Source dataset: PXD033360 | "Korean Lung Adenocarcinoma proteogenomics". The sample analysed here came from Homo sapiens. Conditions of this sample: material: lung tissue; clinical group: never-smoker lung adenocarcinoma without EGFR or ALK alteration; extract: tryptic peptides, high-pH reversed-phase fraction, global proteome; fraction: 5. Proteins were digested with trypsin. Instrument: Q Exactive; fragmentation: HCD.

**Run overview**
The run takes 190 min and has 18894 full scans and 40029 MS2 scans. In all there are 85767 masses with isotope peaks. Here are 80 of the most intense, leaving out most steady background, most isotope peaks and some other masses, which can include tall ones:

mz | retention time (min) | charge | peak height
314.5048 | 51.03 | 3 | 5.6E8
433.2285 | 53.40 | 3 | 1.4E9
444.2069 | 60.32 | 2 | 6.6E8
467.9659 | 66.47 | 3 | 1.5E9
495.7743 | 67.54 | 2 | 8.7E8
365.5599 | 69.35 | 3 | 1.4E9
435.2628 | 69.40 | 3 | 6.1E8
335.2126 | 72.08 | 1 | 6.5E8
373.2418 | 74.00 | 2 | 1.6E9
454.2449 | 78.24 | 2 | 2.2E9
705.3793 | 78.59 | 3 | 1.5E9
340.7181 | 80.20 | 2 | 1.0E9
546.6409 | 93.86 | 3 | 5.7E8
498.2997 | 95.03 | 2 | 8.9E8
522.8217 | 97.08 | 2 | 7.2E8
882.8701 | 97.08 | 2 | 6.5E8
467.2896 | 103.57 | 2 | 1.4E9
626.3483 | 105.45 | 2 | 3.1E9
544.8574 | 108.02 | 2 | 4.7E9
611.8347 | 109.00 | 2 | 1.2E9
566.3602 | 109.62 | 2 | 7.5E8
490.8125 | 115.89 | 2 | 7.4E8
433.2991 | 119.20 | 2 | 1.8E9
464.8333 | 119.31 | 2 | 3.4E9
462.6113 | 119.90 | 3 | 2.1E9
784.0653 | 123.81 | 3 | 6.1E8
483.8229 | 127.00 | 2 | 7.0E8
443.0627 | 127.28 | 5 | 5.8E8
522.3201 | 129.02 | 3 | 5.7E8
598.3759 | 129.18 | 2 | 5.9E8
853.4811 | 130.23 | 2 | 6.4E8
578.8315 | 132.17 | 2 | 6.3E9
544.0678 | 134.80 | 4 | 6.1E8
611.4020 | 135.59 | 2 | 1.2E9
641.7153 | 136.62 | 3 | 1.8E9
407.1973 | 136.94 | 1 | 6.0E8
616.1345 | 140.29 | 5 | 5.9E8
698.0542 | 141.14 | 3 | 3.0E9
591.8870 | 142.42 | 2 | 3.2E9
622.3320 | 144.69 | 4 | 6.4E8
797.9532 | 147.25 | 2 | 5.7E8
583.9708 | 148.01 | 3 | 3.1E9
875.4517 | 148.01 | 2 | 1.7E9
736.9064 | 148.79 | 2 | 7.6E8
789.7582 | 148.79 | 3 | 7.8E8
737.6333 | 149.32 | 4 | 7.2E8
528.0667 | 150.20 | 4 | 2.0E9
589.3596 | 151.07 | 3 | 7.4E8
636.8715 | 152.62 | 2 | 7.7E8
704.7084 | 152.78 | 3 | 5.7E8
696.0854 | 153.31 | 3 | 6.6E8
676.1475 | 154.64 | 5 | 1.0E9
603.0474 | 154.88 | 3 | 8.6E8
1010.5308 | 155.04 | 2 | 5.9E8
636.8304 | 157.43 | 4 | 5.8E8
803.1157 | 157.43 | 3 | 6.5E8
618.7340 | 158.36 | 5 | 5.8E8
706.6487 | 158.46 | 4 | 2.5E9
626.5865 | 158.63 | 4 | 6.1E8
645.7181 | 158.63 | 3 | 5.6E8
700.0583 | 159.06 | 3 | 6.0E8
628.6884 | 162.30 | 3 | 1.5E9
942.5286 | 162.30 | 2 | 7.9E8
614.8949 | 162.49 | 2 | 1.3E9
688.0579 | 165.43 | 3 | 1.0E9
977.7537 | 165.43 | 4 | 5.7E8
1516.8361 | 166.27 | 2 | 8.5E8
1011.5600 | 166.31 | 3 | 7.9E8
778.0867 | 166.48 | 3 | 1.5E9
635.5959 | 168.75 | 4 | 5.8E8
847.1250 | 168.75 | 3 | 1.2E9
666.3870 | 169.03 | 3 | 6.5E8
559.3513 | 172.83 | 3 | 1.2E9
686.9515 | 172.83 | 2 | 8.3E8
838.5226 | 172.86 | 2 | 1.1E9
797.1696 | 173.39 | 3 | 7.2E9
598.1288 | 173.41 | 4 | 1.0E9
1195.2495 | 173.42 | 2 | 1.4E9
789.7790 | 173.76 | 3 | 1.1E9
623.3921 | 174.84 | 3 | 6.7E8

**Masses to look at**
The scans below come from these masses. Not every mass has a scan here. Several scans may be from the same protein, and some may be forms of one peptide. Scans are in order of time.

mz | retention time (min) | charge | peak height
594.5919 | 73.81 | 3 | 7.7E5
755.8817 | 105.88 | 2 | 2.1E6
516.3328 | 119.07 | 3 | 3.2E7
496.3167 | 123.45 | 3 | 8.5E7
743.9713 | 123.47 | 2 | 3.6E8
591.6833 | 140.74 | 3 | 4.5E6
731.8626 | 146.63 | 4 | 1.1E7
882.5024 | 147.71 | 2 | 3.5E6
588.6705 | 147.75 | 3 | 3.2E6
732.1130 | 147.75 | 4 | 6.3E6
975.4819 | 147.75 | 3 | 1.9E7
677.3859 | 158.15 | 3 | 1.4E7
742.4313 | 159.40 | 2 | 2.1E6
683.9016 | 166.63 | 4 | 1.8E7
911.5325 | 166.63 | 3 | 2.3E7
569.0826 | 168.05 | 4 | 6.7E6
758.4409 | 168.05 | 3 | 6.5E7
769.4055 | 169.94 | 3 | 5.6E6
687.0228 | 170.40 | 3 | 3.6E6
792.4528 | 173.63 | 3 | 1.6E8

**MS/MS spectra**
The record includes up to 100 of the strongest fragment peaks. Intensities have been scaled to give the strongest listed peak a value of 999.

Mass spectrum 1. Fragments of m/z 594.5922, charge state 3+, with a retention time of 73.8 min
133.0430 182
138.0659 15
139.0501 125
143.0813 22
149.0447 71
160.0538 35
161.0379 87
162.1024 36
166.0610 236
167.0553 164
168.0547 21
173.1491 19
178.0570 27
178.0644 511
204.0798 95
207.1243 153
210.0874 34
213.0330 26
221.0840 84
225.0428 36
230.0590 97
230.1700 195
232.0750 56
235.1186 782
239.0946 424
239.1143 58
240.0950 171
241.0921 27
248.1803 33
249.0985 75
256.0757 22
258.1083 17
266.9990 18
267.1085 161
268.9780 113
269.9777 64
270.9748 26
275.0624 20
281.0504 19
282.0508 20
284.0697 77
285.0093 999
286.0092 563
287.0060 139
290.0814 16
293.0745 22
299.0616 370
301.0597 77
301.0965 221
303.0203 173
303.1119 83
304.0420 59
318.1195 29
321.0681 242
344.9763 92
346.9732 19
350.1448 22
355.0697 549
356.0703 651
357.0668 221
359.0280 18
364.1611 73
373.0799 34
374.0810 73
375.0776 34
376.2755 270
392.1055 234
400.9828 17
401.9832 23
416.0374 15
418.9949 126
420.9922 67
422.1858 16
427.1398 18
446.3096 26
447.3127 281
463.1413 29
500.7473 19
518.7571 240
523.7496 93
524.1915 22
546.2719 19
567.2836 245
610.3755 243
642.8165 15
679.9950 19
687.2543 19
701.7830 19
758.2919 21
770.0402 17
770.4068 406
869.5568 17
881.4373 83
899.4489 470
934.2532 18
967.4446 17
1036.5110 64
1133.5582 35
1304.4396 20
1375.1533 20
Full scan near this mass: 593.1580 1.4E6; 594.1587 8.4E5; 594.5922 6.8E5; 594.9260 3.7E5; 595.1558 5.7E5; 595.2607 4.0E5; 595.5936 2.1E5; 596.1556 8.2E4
Assignments:
- y1, 376.2755
- y2, 447.3127
- y3, 610.3755
- y4, 770.4068
- y5, 899.4489
- y6, 1036.5110
- y6++, 518.7571
- y7, 1133.5582
- y7++, 567.2836
- b2, 321.0681
- b3, 392.1055
- b4, 463.1413
- y5-H2O, 881.4373
- a1, 133.0430
- a2, 293.0745
- internal AAD, 258.1083
- internal C(cam)AA, 303.1119
- internal DPH, 350.1448
- internal PHE, 364.1611
- internal HEC(cam), 427.1398
- internal PHEC(cam), 524.1915
- internal PHEC(cam)Y, 687.2543
- internal PHEC(cam)YA, 758.2919
- cleaved tag, 230.1700
Proposed peptide: C(cam)C(cam)AAADPHEC(cam)YAK(tmt) (near certain)

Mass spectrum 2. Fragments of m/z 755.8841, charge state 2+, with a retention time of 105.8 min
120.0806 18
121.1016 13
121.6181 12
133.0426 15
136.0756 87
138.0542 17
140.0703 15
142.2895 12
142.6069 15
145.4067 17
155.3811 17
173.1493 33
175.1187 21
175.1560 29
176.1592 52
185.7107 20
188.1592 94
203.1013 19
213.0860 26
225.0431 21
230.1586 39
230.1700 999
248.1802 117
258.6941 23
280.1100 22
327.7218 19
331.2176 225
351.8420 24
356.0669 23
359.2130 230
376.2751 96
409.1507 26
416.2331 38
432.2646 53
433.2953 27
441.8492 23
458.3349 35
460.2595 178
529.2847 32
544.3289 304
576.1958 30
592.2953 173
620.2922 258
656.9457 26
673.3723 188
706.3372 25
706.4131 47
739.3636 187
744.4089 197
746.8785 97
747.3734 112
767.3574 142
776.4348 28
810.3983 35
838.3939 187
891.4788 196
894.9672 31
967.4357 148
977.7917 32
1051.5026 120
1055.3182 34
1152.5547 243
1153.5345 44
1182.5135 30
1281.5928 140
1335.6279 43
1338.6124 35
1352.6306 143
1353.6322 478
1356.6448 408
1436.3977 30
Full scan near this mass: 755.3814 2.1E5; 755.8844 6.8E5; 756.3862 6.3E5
Assignments:
- y1, 376.2751
- y2, 433.2953
- y3, 544.3289
- y4, 673.3723
- y5, 744.4089
- y6, 891.4788
- y7, 1051.5026
- y8, 1152.5547
- b1, 359.2130
- b2, 460.2595
- b3, 620.2922
- b4, 767.3574
- b5, 838.3939
- b6, 967.4357
- a1, 331.2176
- a2, 432.2646
- a3, 592.2953
- a4, 739.3636
- a5, 810.3983
- precursor-H2O++, 746.8785
- precursor-NH3++, 747.3734
- internal TC(cam)F, 409.1507
- immonium F, 120.0806
- immonium C(cam), 133.0426
- cleaved tag, 230.1700
Proposed peptide: (tmt)-ETC(cam)FAEE(-h2o)GK(tmt) (very likely)

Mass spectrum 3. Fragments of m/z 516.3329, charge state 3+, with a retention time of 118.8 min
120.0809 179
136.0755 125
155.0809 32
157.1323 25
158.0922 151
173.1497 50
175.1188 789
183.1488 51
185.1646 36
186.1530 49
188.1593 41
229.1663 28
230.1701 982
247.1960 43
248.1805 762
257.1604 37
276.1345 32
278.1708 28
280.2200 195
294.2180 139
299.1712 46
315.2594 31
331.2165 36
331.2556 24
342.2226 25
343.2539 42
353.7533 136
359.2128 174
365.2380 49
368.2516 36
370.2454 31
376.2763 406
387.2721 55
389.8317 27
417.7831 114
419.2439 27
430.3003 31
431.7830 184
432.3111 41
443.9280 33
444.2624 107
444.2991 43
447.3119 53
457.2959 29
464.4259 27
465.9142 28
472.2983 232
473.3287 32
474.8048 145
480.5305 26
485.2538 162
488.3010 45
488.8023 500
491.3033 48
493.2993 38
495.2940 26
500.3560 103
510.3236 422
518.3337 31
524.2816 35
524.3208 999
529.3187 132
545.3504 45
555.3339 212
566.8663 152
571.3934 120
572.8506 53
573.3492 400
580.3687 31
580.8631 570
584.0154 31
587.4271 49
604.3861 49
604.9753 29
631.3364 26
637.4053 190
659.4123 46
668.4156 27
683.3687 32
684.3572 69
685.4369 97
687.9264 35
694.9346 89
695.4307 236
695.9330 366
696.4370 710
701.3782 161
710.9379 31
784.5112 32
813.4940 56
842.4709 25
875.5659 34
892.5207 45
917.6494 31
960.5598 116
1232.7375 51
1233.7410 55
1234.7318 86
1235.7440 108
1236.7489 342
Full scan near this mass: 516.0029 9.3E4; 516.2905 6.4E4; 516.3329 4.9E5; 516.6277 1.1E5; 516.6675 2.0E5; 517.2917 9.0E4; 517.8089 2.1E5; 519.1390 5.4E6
Assignments:
- y1, 175.1188
- y3, 387.2721
- y4, 500.3560
- y5, 571.3934
- y6, 685.4369
- y7, 813.4940
- y8, 960.5598
- b1, 587.4271
- b1++, 294.2180
- b3++, 431.7830
- b4++, 488.8023
- b5++, 524.3208
- b6++, 580.8631
- b7++, 637.4053
- y1-NH3, 158.0922
- y2-NH3, 257.1604
- y3-NH3, 370.2454
- y6-NH3, 668.4156
- precursor-H2O+++, 510.3236
- internal NAL, 299.1712
- immonium F, 120.0809
- cleaved tag, 230.1701
Proposed peptide: (tmt)-K(tmt)FQNALLVR (near certain)

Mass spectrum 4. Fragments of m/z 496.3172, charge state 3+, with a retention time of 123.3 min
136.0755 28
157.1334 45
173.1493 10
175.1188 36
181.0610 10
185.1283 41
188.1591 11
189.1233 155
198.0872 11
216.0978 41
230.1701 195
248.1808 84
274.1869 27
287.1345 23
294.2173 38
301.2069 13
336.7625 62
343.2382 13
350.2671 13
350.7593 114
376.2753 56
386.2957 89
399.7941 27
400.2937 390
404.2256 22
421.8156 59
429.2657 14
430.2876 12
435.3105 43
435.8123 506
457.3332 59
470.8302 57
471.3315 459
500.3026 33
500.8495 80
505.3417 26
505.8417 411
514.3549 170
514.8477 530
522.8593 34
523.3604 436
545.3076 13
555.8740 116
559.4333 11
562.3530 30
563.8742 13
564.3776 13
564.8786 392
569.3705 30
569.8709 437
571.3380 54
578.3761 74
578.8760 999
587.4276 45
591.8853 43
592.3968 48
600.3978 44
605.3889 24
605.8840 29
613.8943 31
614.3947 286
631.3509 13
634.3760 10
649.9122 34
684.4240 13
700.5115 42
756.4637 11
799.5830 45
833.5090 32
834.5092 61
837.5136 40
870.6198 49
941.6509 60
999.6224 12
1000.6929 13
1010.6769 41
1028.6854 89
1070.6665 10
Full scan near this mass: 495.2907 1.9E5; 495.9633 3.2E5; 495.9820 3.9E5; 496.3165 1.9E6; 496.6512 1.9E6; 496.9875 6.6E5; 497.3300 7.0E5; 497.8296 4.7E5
Assignments:
- y2, 189.1233
- b1, 587.4276
- b1++, 294.2173
- b2, 700.5115
- b2++, 350.7593
- b3, 799.5830
- b3++, 400.2937
- b4, 870.6198
- b4++, 435.8123
- b5, 941.6509
- b5++, 471.3315
- b6, 1028.6854
- b6++, 514.8477
- b7++, 578.8760
- b8++, 614.3947
- b9++, 649.9122
- b6-H2O, 1010.6769
- b6-H2O++, 505.8417
- b7-H2O++, 569.8709
- b8-H2O++, 605.3889
- b8-NH3++, 605.8840
- a1, 559.4333
- a6, 1000.6929
- internal AL-CO, 157.1334
- internal AL, 185.1283
- internal SQ-H2O, 198.0872
- internal SQ, 216.0978
- internal ASQ, 287.1345
- cleaved tag, 230.1701
Proposed peptide: (tmt)-K(tmt)LVAASQAALG (near certain)

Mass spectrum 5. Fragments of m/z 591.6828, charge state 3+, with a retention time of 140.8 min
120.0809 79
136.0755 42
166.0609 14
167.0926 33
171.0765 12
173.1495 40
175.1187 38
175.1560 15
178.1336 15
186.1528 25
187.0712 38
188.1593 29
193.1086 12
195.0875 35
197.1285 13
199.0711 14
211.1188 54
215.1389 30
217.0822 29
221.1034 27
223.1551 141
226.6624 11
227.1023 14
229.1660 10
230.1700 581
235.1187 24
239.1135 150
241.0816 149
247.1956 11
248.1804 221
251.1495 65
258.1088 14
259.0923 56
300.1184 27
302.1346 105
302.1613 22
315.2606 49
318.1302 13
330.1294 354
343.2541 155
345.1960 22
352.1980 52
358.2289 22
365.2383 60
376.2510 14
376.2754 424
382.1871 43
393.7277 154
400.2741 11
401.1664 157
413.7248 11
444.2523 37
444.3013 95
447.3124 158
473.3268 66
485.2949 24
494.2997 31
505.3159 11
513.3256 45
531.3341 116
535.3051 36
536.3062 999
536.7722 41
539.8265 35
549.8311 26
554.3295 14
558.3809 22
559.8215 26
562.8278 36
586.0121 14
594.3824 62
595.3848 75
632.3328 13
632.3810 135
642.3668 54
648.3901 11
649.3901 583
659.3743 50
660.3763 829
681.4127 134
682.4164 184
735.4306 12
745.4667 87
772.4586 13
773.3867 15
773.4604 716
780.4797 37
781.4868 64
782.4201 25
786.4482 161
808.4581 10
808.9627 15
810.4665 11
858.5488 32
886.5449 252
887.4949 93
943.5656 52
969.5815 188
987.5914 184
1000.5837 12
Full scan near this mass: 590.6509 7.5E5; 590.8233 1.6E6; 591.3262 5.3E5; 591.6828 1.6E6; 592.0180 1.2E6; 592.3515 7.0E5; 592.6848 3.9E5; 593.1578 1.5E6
Assignments:
- y1, 376.2754
- y2, 536.3062
- y3, 649.3901
- y4, 786.4482
- y4++, 393.7277
- y5, 887.4949
- y5++, 444.2523
- y6, 1000.5837
- b1, 343.2541
- b2, 444.3013
- b3, 531.3341
- b4, 660.3763
- b5, 773.4604
- b6, 886.5449
- b7, 987.5914
- b8++, 562.8278
- b3-H2O, 513.3256
- b4-H2O, 642.3668
- b7-H2O, 969.5815
- a1, 315.2606
- a4, 632.3810
- a5, 745.4667
- a6, 858.5488
- precursor-NH3+++, 586.0121
- internal IT-H2O, 197.1285
- internal SE-H2O, 199.0711
- internal TH-CO, 211.1188
- internal IT, 215.1389
- internal SE, 217.0822
- internal TH-H2O, 221.1034
- internal HI-CO, 223.1551
- internal TH, 239.1135
- internal HI, 251.1495
- internal TSE-H2O, 300.1184
- internal TSE, 318.1302
- internal ITH, 352.1980
- cleaved tag, 230.1700
Proposed peptide: (tmt)-LTSELITHIC(cam)K(tmt) (near certain)

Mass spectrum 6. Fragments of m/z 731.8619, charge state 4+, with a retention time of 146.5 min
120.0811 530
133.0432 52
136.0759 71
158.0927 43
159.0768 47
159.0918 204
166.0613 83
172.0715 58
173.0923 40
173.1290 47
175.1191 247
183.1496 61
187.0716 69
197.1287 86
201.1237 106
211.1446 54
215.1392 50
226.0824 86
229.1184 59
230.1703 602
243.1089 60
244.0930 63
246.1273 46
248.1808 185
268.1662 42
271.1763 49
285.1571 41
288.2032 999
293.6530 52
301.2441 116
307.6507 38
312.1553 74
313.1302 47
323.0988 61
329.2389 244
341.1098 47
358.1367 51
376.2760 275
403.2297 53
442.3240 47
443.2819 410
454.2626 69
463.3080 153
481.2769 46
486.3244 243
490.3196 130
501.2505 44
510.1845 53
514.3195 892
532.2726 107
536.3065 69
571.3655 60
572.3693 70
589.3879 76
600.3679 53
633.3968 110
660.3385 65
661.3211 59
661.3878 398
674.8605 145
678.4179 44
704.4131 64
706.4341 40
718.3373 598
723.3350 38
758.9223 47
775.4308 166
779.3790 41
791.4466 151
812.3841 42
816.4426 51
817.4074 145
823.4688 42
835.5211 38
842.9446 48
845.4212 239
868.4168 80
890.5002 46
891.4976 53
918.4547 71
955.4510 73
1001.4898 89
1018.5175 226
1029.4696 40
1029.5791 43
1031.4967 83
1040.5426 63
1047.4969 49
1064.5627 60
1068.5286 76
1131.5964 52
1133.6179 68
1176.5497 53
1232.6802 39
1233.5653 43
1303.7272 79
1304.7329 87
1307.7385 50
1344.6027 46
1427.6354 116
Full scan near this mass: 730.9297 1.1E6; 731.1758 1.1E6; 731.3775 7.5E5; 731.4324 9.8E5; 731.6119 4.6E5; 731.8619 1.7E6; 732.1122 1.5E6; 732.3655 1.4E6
Assignments:
- y1, 175.1191
- y2, 288.2032
- y3, 403.2297
- y4, 532.2726
- y5, 661.3211
- y6, 718.3373
- y7, 817.4074
- y8, 918.4547
- y9, 1047.4969
- y10, 1176.5497
- y11, 1233.5653
- b1, 329.2389
- b2, 443.2819
- b3, 514.3195
- b4, 661.3878
- b5, 775.4308
- b7, 1018.5175
- b8, 1131.5964
- y1-NH3, 158.0927
- y2-NH3, 271.1763
- y12-NH3, 1344.6027
- b7-NH3, 1001.4898
- a1, 301.2441
- a3, 486.3244
- a4, 633.3968
- internal GE-CO, 159.0768
- internal TA, 173.0923
- internal TV-CO, 173.1290
- internal GE, 187.0716
- internal IT-H2O, 197.1287
- internal TV, 201.1237
- internal IT, 215.1392
- internal DI, 229.1184
- internal NQ, 243.1089
- internal QD, 244.0930
- internal NQD, 358.1367
- immonium F, 120.0811
- cleaved tag, 230.1703
Proposed peptide: (tmt)-VNAFNQDITALM(ox)QGEETVGEEDIR (near certain)

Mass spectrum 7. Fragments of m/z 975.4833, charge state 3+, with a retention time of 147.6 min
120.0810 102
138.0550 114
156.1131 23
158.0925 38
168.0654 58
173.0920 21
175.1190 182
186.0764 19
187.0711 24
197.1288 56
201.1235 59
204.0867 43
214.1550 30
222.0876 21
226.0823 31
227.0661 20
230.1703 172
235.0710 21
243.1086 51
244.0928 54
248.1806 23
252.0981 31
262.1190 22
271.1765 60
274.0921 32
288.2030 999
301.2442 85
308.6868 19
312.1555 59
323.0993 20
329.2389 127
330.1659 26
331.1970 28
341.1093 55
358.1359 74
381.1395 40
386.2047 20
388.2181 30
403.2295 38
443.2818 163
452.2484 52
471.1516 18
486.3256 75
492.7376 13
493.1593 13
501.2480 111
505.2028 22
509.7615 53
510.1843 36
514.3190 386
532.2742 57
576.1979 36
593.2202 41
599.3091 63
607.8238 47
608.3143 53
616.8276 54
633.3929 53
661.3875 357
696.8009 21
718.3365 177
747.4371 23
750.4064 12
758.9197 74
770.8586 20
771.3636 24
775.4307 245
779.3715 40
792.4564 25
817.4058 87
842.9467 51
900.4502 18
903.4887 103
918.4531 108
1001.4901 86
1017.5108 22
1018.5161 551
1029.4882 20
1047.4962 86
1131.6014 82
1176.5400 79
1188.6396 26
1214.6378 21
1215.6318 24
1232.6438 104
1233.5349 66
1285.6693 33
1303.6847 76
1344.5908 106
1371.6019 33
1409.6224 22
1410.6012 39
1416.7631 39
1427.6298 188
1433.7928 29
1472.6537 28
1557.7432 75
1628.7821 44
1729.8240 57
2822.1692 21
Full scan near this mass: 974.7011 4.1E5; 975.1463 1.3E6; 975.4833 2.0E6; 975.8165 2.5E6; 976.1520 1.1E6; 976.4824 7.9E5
The same neutral mass as scan 6, in a different charge state. Recurring here: scan 6's y2, y3, y4, y6, y7, y8, y9 and y10.
Assignments:
- y1, 175.1190
- y2, 288.2030
- y3, 403.2295
- y4, 532.2742
- y6, 718.3365
- y7, 817.4058
- y8, 918.4531
- y9, 1047.4962
- y10, 1176.5400
- b1, 329.2389
- b2, 443.2818
- b3, 514.3190
- b4, 661.3875
- b5, 775.4307
- b6, 903.4887
- b7, 1018.5161
- b8, 1131.6014
- b9, 1232.6438
- b10, 1303.6847
- b11, 1416.7631
- y1-NH3, 158.0925
- y2-NH3, 271.1765
- y3-NH3, 386.2047
- y8-H2O, 900.4502
- y9-H2O, 1029.4882
- y12-NH3, 1344.5908
- y14-CH4SO, 1557.7432
- y15-CH4SO, 1628.7821
- y16-CH4SO, 1729.8240
- b7-NH3, 1001.4901
- b9-H2O, 1214.6378
- b9-NH3, 1215.6318
- b10-H2O, 1285.6693
- a1, 301.2442
- a3, 486.3256
- a4, 633.3929
- a5, 747.4371
- internal TA, 173.0920
- internal GE, 187.0711
- internal TV, 201.1235
- internal NQ, 243.1086
- internal QD, 244.0928
- internal FN, 262.1190
- internal DIT-H2O, 312.1555
- internal DIT, 330.1659
- internal NQD, 358.1359
- internal FNQD, 505.2028
- immonium F, 120.0810
- cleaved tag, 230.1703
Proposed peptide: (tmt)-VNAFNQDITALM(ox)QGEETVGEEDIR (very likely)

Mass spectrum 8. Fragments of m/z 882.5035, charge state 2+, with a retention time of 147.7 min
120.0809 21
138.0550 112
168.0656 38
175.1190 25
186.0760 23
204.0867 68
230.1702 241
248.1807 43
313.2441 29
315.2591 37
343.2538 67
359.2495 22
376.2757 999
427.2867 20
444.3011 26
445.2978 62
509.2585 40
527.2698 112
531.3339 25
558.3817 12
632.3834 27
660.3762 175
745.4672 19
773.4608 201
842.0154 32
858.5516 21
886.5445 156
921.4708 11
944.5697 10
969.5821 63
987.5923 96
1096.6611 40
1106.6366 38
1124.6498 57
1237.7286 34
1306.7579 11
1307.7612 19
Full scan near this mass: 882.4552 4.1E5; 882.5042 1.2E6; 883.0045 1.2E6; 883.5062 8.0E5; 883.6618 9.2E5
Relative to scan 5, the neutral mass is about 9.03 Da lighter. The peaks in common include scan 5's b1, b2, b3, b4, b5, b6, b7 and y1. Shifted by that mass: that scan's y2 to 527.2698.
Assignments:
- y1, 376.2757
- y2, 527.2698
- b1, 343.2538
- b2, 444.3011
- b3, 531.3339
- b4, 660.3762
- b5, 773.4608
- b6, 886.5445
- b7, 987.5923
- b8, 1124.6498
- b9, 1237.7286
- y1-NH3, 359.2495
- y2-H2O, 509.2585
- b7-H2O, 969.5821
- b8-H2O, 1106.6366
- a1, 315.2591
- a4, 632.3834
- a5, 745.4672
- a6, 858.5516
- a8, 1096.6611
- cleaved tag, 230.1702
Proposed peptide: (tmt)-LTSELITHIC(triox)K(tmt) (very likely)

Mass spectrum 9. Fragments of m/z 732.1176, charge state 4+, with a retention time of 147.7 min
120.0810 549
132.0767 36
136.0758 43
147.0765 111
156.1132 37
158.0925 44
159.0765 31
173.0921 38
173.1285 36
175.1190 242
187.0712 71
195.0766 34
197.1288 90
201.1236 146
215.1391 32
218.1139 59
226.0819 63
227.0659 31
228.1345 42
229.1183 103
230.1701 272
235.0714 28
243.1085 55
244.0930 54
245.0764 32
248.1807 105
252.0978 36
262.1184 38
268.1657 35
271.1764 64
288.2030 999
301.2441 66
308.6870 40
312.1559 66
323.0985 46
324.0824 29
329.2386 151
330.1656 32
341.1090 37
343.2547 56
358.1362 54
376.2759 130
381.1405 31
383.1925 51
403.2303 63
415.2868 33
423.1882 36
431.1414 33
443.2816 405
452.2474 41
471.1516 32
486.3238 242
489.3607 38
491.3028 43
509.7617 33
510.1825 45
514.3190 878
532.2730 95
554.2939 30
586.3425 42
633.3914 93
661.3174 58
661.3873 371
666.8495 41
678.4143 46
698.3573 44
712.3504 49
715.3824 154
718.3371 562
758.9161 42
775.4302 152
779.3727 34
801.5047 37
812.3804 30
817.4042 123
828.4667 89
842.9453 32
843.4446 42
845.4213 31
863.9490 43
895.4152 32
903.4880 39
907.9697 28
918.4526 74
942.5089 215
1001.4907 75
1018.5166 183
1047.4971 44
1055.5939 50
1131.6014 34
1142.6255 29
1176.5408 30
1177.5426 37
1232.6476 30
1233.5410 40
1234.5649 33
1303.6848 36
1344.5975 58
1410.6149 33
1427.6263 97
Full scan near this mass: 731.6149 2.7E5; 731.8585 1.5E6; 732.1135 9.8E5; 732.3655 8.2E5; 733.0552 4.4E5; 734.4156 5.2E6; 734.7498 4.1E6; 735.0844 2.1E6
Assignments:
- y1, 175.1190
- y2, 288.2030
- y3, 403.2303
- y4, 532.2730
- y5, 661.3174
- y6, 718.3371
- y7, 817.4042
- y8, 918.4526
- y9, 1047.4971
- y10, 1176.5408
- b1, 329.2386
- b2, 443.2816
- b3, 514.3190
- b4, 661.3873
- b5, 775.4302
- b6, 903.4880
- b7, 1018.5166
- b8, 1131.6014
- b9, 1232.6476
- b10, 1303.6848
- y1-NH3, 158.0925
- y2-NH3, 271.1764
- y12-NH3, 1344.5975
- b7-NH3, 1001.4907
- a1, 301.2441
- a2, 415.2868
- a3, 486.3238
- a4, 633.3914
- internal GE-CO, 159.0765
- internal TA, 173.0921
- internal TV-CO, 173.1285
- internal GE, 187.0712
- internal IT-H2O, 197.1288
- internal TV, 201.1236
- internal IT, 215.1391
- internal ED-H2O, 227.0659
- internal DI, 229.1183
- internal NQ, 243.1085
- internal QD, 244.0930
- internal ED, 245.0764
- internal FN, 262.1184
- internal DIT-H2O, 312.1559
- internal DIT, 330.1656
- internal NQD, 358.1362
- internal GEED, 431.1414
- immonium F, 120.0810
- cleaved tag, 230.1701
- y10 isotope, 1177.5426
Proposed peptide: (tmt)-VNAFNQDITALM(ox)QGEETVGEEDIR picked at isotope +1 (very likely)

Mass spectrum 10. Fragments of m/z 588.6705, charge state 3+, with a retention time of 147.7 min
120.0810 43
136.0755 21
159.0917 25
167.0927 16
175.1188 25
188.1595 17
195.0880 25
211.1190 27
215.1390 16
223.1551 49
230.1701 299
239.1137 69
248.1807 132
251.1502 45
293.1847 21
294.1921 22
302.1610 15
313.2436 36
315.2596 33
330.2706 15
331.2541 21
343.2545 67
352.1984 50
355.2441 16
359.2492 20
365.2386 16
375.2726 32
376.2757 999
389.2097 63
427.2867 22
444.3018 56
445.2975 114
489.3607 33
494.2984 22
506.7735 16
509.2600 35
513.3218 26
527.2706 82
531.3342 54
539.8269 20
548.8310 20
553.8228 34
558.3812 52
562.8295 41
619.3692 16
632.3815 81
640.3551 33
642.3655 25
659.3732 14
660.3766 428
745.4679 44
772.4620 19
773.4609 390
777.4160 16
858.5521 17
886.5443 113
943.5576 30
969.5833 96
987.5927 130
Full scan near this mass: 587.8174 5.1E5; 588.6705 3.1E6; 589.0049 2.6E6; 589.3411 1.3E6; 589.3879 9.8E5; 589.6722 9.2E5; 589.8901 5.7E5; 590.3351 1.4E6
The same neutral mass as scan 8, at another charge and at about the same time. Recurring here: that scan's b2, b3, b4, b5, b6, b7, y1 and y2.
Assignments:
- y1, 376.2757
- y2, 527.2706
- y3, 640.3551
- y4, 777.4160
- y4++, 389.2097
- b1, 343.2545
- b2, 444.3018
- b3, 531.3342
- b4, 660.3766
- b5, 773.4609
- b6, 886.5443
- b7, 987.5927
- b8++, 562.8295
- b9++, 619.3692
- y1-NH3, 359.2492
- y2-H2O, 509.2600
- b3-H2O, 513.3218
- b4-H2O, 642.3655
- b7-H2O, 969.5833
- b8-H2O++, 553.8228
- a1, 315.2596
- a4, 632.3815
- a5, 745.4679
- a6, 858.5521
- internal TH-CO, 211.1190
- internal IT, 215.1390
- internal HI-CO, 223.1551
- internal TH, 239.1137
- internal HI, 251.1502
- internal ITH, 352.1984
- cleaved tag, 230.1701
Proposed peptide: (tmt)-LTSELITHIC(triox)K(tmt) (very likely)

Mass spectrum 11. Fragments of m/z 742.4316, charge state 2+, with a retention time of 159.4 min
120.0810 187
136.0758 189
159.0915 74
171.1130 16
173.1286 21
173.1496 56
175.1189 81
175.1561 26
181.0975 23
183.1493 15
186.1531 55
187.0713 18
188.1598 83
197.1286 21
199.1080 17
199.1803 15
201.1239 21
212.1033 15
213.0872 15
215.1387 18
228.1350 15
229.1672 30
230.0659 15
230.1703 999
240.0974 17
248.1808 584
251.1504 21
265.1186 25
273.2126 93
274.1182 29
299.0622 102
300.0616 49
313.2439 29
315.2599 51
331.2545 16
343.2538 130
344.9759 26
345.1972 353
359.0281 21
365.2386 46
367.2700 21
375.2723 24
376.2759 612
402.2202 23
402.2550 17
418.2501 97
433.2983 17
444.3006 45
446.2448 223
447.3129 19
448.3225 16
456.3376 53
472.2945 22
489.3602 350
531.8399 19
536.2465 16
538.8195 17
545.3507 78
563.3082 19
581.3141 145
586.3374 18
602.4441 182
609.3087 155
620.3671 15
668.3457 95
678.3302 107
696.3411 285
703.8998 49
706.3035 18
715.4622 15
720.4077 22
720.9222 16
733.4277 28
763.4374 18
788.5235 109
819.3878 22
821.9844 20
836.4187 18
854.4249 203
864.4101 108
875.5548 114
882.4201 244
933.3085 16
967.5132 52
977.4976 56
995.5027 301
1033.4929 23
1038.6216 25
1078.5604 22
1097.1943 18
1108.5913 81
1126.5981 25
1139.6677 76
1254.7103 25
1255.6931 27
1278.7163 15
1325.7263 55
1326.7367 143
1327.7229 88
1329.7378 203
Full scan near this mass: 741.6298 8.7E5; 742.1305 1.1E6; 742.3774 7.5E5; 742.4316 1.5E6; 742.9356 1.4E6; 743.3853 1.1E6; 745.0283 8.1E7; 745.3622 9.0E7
Assignments:
- y1, 376.2759
- y2, 489.3602
- y3, 602.4441
- y4, 788.5235
- y5, 875.5548
- y6, 1038.6216
- y7, 1139.6677
- b1, 345.1972
- b2, 446.2448
- b3, 609.3087
- b4, 696.3411
- b5, 882.4201
- b6, 995.5027
- b7, 1108.5913
- b4-H2O, 678.3302
- b5-H2O, 864.4101
- b6-H2O, 977.4976
- a2, 418.2501
- a3, 581.3141
- a4, 668.3457
- a5, 854.4249
- a6, 967.5132
- precursor-H2O++, 733.4277
- internal TY, 265.1186
- internal SW, 274.1182
- immonium Y, 136.0758
- immonium W, 159.0915
- cleaved tag, 230.1703
Proposed peptide: (tmt)-DTYSWLLK(tmt) (near certain)

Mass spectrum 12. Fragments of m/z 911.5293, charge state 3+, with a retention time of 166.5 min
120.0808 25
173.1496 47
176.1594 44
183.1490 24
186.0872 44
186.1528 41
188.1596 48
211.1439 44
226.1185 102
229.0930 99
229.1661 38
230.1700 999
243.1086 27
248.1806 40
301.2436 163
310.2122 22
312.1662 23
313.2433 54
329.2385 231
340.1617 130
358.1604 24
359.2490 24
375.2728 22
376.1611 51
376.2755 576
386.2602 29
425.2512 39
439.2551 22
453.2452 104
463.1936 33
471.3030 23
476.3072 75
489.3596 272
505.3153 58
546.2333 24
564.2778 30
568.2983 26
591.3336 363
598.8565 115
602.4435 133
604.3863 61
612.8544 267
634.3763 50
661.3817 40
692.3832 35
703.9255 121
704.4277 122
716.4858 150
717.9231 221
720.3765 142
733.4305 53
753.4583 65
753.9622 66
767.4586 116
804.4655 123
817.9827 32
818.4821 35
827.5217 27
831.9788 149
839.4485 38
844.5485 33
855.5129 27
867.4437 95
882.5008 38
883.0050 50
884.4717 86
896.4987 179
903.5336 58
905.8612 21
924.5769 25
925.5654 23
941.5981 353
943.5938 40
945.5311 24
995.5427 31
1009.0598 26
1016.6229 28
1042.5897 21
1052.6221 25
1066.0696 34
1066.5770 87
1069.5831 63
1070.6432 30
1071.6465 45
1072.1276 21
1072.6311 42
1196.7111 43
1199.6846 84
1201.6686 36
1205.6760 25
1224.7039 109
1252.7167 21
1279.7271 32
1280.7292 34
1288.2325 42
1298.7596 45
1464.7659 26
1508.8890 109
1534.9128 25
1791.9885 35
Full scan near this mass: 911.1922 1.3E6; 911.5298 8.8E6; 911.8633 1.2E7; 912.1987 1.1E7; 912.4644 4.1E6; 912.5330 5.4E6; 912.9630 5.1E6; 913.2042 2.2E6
Assignments:
- y1, 376.2755
- y2, 489.3596
- y3, 602.4435
- y4, 716.4858
- y5, 844.5485
- y6, 941.5981
- y6++, 471.3030
- y7, 1070.6432
- y8, 1199.6846
- y9, 1298.7596
- y11, 1508.8890
- b1, 329.2385
- b2, 476.3072
- b3, 591.3336
- b4, 720.3765
- b5, 867.4437
- b6, 1224.7039
- b6++, 612.8544
- b7++, 661.3817
- b8++, 717.9231
- b9++, 767.4586
- b10++, 831.9788
- b11, 1791.9885
- b11++, 896.4987
- b13++, 1009.0598
- b14++, 1066.0696
- y1-NH3, 359.2490
- y5-NH3, 827.5217
- y6-NH3, 924.5769
- y7-H2O, 1052.6221
- y9-H2O, 1280.7292
- a1, 301.2436
- a4, 692.3832
- a5, 839.4485
- a6, 1196.7111
- precursor-NH3+++, 905.8612
- internal PL-CO, 183.1490
- internal PL, 211.1439
- internal PQ, 226.1185
- internal QN, 243.1086
- internal PLV, 310.2122
- internal PQN, 340.1617
- internal VEE, 358.1604
- internal PLVE, 439.2551
- internal PQNL, 453.2452
- internal PLVEE, 568.2983
- internal EFK(tmt), 634.3763
- immonium F, 120.0808
- cleaved tag, 230.1700
Proposed peptide: (tmt)-VFDEFK(tmt)PLVEEPQNLIK(tmt) (near certain)

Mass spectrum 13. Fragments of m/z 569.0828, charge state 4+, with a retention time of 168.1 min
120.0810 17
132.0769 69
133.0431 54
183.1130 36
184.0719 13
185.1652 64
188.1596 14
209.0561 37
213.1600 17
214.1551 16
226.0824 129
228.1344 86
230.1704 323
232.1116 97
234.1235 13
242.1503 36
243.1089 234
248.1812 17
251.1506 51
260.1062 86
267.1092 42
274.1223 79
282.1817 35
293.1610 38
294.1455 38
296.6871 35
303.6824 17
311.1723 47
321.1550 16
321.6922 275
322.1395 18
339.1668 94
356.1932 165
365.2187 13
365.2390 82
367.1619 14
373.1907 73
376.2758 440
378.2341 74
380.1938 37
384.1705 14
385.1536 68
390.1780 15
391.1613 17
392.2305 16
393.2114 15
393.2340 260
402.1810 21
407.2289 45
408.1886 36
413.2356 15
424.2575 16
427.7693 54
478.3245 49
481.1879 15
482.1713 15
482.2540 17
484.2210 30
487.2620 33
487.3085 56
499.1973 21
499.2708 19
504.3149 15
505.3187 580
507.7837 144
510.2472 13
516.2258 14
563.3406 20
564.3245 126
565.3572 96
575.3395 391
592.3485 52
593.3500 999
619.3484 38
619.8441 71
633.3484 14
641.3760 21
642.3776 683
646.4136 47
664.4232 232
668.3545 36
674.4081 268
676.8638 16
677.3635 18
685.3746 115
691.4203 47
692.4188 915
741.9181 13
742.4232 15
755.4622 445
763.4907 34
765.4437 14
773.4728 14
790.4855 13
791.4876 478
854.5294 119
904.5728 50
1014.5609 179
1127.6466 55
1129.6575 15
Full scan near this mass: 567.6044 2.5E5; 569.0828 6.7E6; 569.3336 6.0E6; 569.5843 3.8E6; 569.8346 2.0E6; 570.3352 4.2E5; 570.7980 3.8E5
Assignments:
- y1, 376.2758
- y2, 505.3187
- y3, 642.3776
- y3++, 321.6922
- y4, 755.4622
- y4++, 378.2341
- y5, 854.5294
- y5++, 427.7693
- y6, 1014.5609
- y6++, 507.7837
- y7, 1127.6466
- y7++, 564.3245
- y9++, 685.3746
- y10++, 741.9181
- b1, 393.2340
- b3, 593.3500
- b4, 692.4188
- b5, 791.4876
- b6, 904.5728
- y2-H2O, 487.3085
- y6-NH3++, 499.2708
- y8-H2O++, 619.3484
- y8-NH3++, 619.8441
- y9-NH3++, 676.8638
- b3-H2O, 575.3395
- b4-H2O, 674.4081
- b5-H2O, 773.4728
- a1, 365.2390
- a2, 478.3245
- a3, 565.3572
- a4, 664.4232
- a5, 763.4907
- internal VL-CO, 185.1652
- internal VL, 213.1600
- internal QL-CO, 214.1551
- internal LN, 228.1344
- internal C(cam)V-CO, 232.1116
- internal QL, 242.1503
- internal NQ, 243.1089
- internal LH, 251.1506
- internal C(cam)V, 260.1062
- internal HE, 267.1092
- internal LC(cam), 274.1223
- internal LNQ, 356.1932
- internal LC(cam)V, 373.1907
- internal LHE, 380.1938
- internal QLC(cam), 402.1810
- internal C(cam)VLH, 510.2472
- internal NQLC(cam), 516.2258
- immonium C(cam), 133.0431
- cleaved tag, 230.1704
- y9-NH3++ isotope, 677.3635
- y10++ isotope, 742.4232
Proposed peptide: (tmt)-YLSVVLNQLC(cam)VLHEK(tmt) (near certain)

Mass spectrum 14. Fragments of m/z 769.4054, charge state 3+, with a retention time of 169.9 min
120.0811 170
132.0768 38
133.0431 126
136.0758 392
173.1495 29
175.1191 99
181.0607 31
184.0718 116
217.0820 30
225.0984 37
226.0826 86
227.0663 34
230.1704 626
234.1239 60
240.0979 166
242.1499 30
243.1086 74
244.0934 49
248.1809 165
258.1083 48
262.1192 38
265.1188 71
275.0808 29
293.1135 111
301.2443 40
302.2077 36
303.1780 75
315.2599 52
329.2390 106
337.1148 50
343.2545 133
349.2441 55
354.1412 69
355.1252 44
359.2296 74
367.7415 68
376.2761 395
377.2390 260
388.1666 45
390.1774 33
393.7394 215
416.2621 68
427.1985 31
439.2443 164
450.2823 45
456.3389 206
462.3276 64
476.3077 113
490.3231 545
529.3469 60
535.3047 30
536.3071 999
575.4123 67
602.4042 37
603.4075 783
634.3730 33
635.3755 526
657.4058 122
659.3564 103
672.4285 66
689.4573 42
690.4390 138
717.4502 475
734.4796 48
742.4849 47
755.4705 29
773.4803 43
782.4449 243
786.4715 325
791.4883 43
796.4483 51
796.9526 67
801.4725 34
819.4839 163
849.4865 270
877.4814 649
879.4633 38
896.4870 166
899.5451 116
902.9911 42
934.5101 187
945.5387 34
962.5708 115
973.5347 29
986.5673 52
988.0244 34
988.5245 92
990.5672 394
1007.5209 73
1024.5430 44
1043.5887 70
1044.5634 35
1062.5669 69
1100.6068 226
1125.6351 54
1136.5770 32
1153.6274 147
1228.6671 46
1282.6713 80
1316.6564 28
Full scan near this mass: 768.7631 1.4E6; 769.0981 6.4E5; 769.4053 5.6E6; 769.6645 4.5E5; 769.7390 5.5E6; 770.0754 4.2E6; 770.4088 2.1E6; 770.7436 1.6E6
Assignments:
- y1, 376.2761
- y2, 536.3071
- y3, 635.3755
- y4, 782.4449
- y5, 896.4870
- y6, 1024.5430
- y8, 1316.6564
- b1, 377.2390
- b2, 490.3231
- b3, 603.4075
- b4, 717.4502
- b5, 877.4814
- b6, 990.5672
- b7, 1153.6274
- b8, 1282.6713
- y5-NH3, 879.4633
- y6-NH3, 1007.5209
- b6-NH3, 973.5347
- a1, 349.2441
- a2, 462.3276
- a3, 575.4123
- a4, 689.4573
- a5, 849.4865
- a6, 962.5708
- a7, 1125.6351
- internal NF-CO, 234.1239
- internal EQ-H2O, 240.0979
- internal QN, 243.1086
- internal EQ, 258.1083
- internal NF, 262.1192
- internal YE-CO, 265.1188
- internal NC(cam), 275.0808
- internal YE, 293.1135
- internal INC(cam), 388.1666
- internal QNF, 390.1774
- immonium F, 120.0811
- immonium C(cam), 133.0431
- immonium Y, 136.0758
- cleaved tag, 230.1704
Proposed peptide: (tmt)-FLINC(cam)LYEQNFVC(cam)K(tmt) (near certain)

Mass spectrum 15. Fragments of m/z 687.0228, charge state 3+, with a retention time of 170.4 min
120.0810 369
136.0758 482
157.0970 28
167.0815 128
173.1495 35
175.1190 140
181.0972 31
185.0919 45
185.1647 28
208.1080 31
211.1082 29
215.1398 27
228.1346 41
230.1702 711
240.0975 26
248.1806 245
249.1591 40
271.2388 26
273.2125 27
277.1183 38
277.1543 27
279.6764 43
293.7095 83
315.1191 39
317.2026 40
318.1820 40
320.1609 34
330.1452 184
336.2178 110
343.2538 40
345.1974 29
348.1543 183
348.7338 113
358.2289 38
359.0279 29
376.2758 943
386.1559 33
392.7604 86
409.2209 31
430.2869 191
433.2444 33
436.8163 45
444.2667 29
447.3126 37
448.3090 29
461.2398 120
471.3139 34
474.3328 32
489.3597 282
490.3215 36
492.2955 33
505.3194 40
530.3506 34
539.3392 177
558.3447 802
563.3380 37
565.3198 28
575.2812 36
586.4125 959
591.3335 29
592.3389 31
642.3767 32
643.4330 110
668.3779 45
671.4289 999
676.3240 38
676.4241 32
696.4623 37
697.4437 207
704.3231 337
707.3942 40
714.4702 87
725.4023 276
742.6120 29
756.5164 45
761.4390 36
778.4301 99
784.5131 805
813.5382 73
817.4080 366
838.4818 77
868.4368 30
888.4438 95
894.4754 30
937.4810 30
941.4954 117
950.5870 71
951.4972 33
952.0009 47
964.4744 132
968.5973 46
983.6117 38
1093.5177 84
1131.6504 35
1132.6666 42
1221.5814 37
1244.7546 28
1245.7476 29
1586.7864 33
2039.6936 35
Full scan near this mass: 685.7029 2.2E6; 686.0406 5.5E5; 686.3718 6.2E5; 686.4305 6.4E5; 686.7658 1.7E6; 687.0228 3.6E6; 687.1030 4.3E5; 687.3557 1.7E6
Assignments:
- y1, 376.2758
- y2, 539.3392
- y3, 668.3779
- y4, 725.4023
- y5, 838.4818
- b1, 358.2289
- b3, 575.2812
- b4, 704.3231
- b5, 817.4080
- b6, 964.4744
- b7, 1093.5177
- b8, 1221.5814
- y4-H2O, 707.3942
- a4, 676.3240
- immonium F, 120.0810
- immonium Y, 136.0758
- cleaved tag, 230.1702
Proposed peptide: (tmt)-QNCELFEQLGEYK(tmt) (very likely)

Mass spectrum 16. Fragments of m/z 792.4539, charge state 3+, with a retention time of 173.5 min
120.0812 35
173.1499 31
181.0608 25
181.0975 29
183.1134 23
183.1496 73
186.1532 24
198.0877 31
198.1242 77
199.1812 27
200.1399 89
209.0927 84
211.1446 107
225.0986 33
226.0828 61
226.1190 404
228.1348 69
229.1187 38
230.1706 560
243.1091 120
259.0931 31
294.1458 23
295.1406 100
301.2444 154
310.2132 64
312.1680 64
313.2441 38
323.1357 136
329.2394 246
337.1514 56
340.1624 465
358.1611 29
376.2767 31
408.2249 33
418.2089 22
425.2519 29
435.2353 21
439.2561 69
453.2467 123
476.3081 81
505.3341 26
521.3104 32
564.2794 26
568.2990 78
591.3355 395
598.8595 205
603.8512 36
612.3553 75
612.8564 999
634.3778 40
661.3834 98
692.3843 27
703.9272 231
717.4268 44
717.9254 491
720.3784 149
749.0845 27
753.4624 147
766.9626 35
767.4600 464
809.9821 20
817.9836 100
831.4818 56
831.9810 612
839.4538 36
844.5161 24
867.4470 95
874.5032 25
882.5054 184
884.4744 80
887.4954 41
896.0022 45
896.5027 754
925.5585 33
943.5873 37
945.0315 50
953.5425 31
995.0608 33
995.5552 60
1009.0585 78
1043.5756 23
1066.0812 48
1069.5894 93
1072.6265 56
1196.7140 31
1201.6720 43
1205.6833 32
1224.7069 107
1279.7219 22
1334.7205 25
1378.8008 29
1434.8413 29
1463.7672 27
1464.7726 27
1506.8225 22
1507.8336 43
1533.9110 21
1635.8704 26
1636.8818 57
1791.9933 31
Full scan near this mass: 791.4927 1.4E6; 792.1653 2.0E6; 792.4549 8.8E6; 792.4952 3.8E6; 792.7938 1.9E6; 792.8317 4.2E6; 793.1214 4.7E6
Relative to scan 12, the neutral mass is about 357.23 Da lighter. Shared peaks include that scan's b7++, b8++, b9++, b10++, b11, b11++, b13++ and b14++.
Assignments:
- b1, 329.2394
- b2, 476.3081
- b3, 591.3355
- b4, 720.3784
- b5, 867.4470
- b6, 1224.7069
- b6++, 612.8564
- b7++, 661.3834
- b8, 1434.8413
- b8++, 717.9254
- b9, 1533.9110
- b9++, 767.4600
- b10++, 831.9810
- b11, 1791.9933
- b11++, 896.5027
- b12++, 945.0315
- b13++, 1009.0585
- b14++, 1066.0812
- b6-H2O++, 603.8512
- b11-H2O++, 887.4954
- a1, 301.2444
- a4, 692.3843
- a5, 839.4538
- a6, 1196.7140
- internal PL-CO, 183.1496
- internal PQ-CO, 198.1242
- internal NL-CO, 200.1399
- internal PL, 211.1446
- internal PQ, 226.1190
- internal NL, 228.1348
- internal VE, 229.1187
- internal QN, 243.1091
- internal EE, 259.0931
- internal PLV, 310.2132
- internal PQN, 340.1624
- internal VEE, 358.1611
- internal PLVE, 439.2561
- internal PQNL, 453.2467
- internal FK(tmt), 505.3341
- internal PLVEE, 568.2990
- internal EFK(tmt), 634.3778
- immonium F, 120.0812
- cleaved tag, 230.1706
Proposed peptide: (tmt)-VFDEFK(tmt)PLVEEPQNLI (very likely)

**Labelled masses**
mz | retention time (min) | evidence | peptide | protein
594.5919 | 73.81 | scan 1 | C(cam)C(cam)AAADPHEC(cam)YAK(tmt) | ALB
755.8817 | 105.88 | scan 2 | (tmt)-ETC(cam)FAEE(-h2o)GK(tmt) | ALB
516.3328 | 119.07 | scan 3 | (tmt)-K(tmt)FQNALLVR | ALB
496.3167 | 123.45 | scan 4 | (tmt)-K(tmt)LVAASQAALG | ALB
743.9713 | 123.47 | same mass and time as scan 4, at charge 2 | (tmt)-K(tmt)LVAASQAALG | ALB
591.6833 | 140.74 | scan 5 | (tmt)-LTSELITHIC(cam)K(tmt) | MX1
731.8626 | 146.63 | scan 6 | (tmt)-VNAFNQDITALM(ox)QGEETVGEEDIR | MX1
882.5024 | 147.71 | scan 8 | (tmt)-LTSELITHIC(triox)K(tmt) | MX1
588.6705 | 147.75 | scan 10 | (tmt)-LTSELITHIC(triox)K(tmt) | MX1
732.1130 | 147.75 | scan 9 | (tmt)-VNAFNQDITALM(ox)QGEETVGEEDIR picked at isotope +1 | MX1
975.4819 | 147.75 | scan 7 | (tmt)-VNAFNQDITALM(ox)QGEETVGEEDIR | MX1
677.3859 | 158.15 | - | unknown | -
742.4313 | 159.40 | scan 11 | (tmt)-DTYSWLLK(tmt) | MX1
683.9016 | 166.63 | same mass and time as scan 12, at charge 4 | (tmt)-VFDEFK(tmt)PLVEEPQNLIK(tmt) | ALB
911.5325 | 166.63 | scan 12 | (tmt)-VFDEFK(tmt)PLVEEPQNLIK(tmt) | ALB
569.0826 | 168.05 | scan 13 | (tmt)-YLSVVLNQLC(cam)VLHEK(tmt) | ALB
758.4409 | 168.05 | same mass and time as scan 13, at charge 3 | (tmt)-YLSVVLNQLC(cam)VLHEK(tmt) | ALB
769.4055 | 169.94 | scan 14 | (tmt)-FLINC(cam)LYEQNFVC(cam)K(tmt) | SPINT1
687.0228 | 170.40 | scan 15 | (tmt)-QNCELFEQLGEYK(tmt) | ALB
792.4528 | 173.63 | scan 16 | (tmt)-VFDEFK(tmt)PLVEEPQNLI | ALB

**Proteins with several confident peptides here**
- Scans 1, 2, 3, 4, 12, 13, 15 and 16: 8 peptides of Albumin (ALB, P02768). These scans cover residues 384-434, 476-490 and 589-608 of its 609 residues.
- Scans 5, 6, 7, 8, 9, 10 and 11: 3 peptides of Interferon-induced GTP-binding protein Mx1 (MX1, P20591). These scans cover residues 327-337, 379-402 and 624-631 of its 662 residues.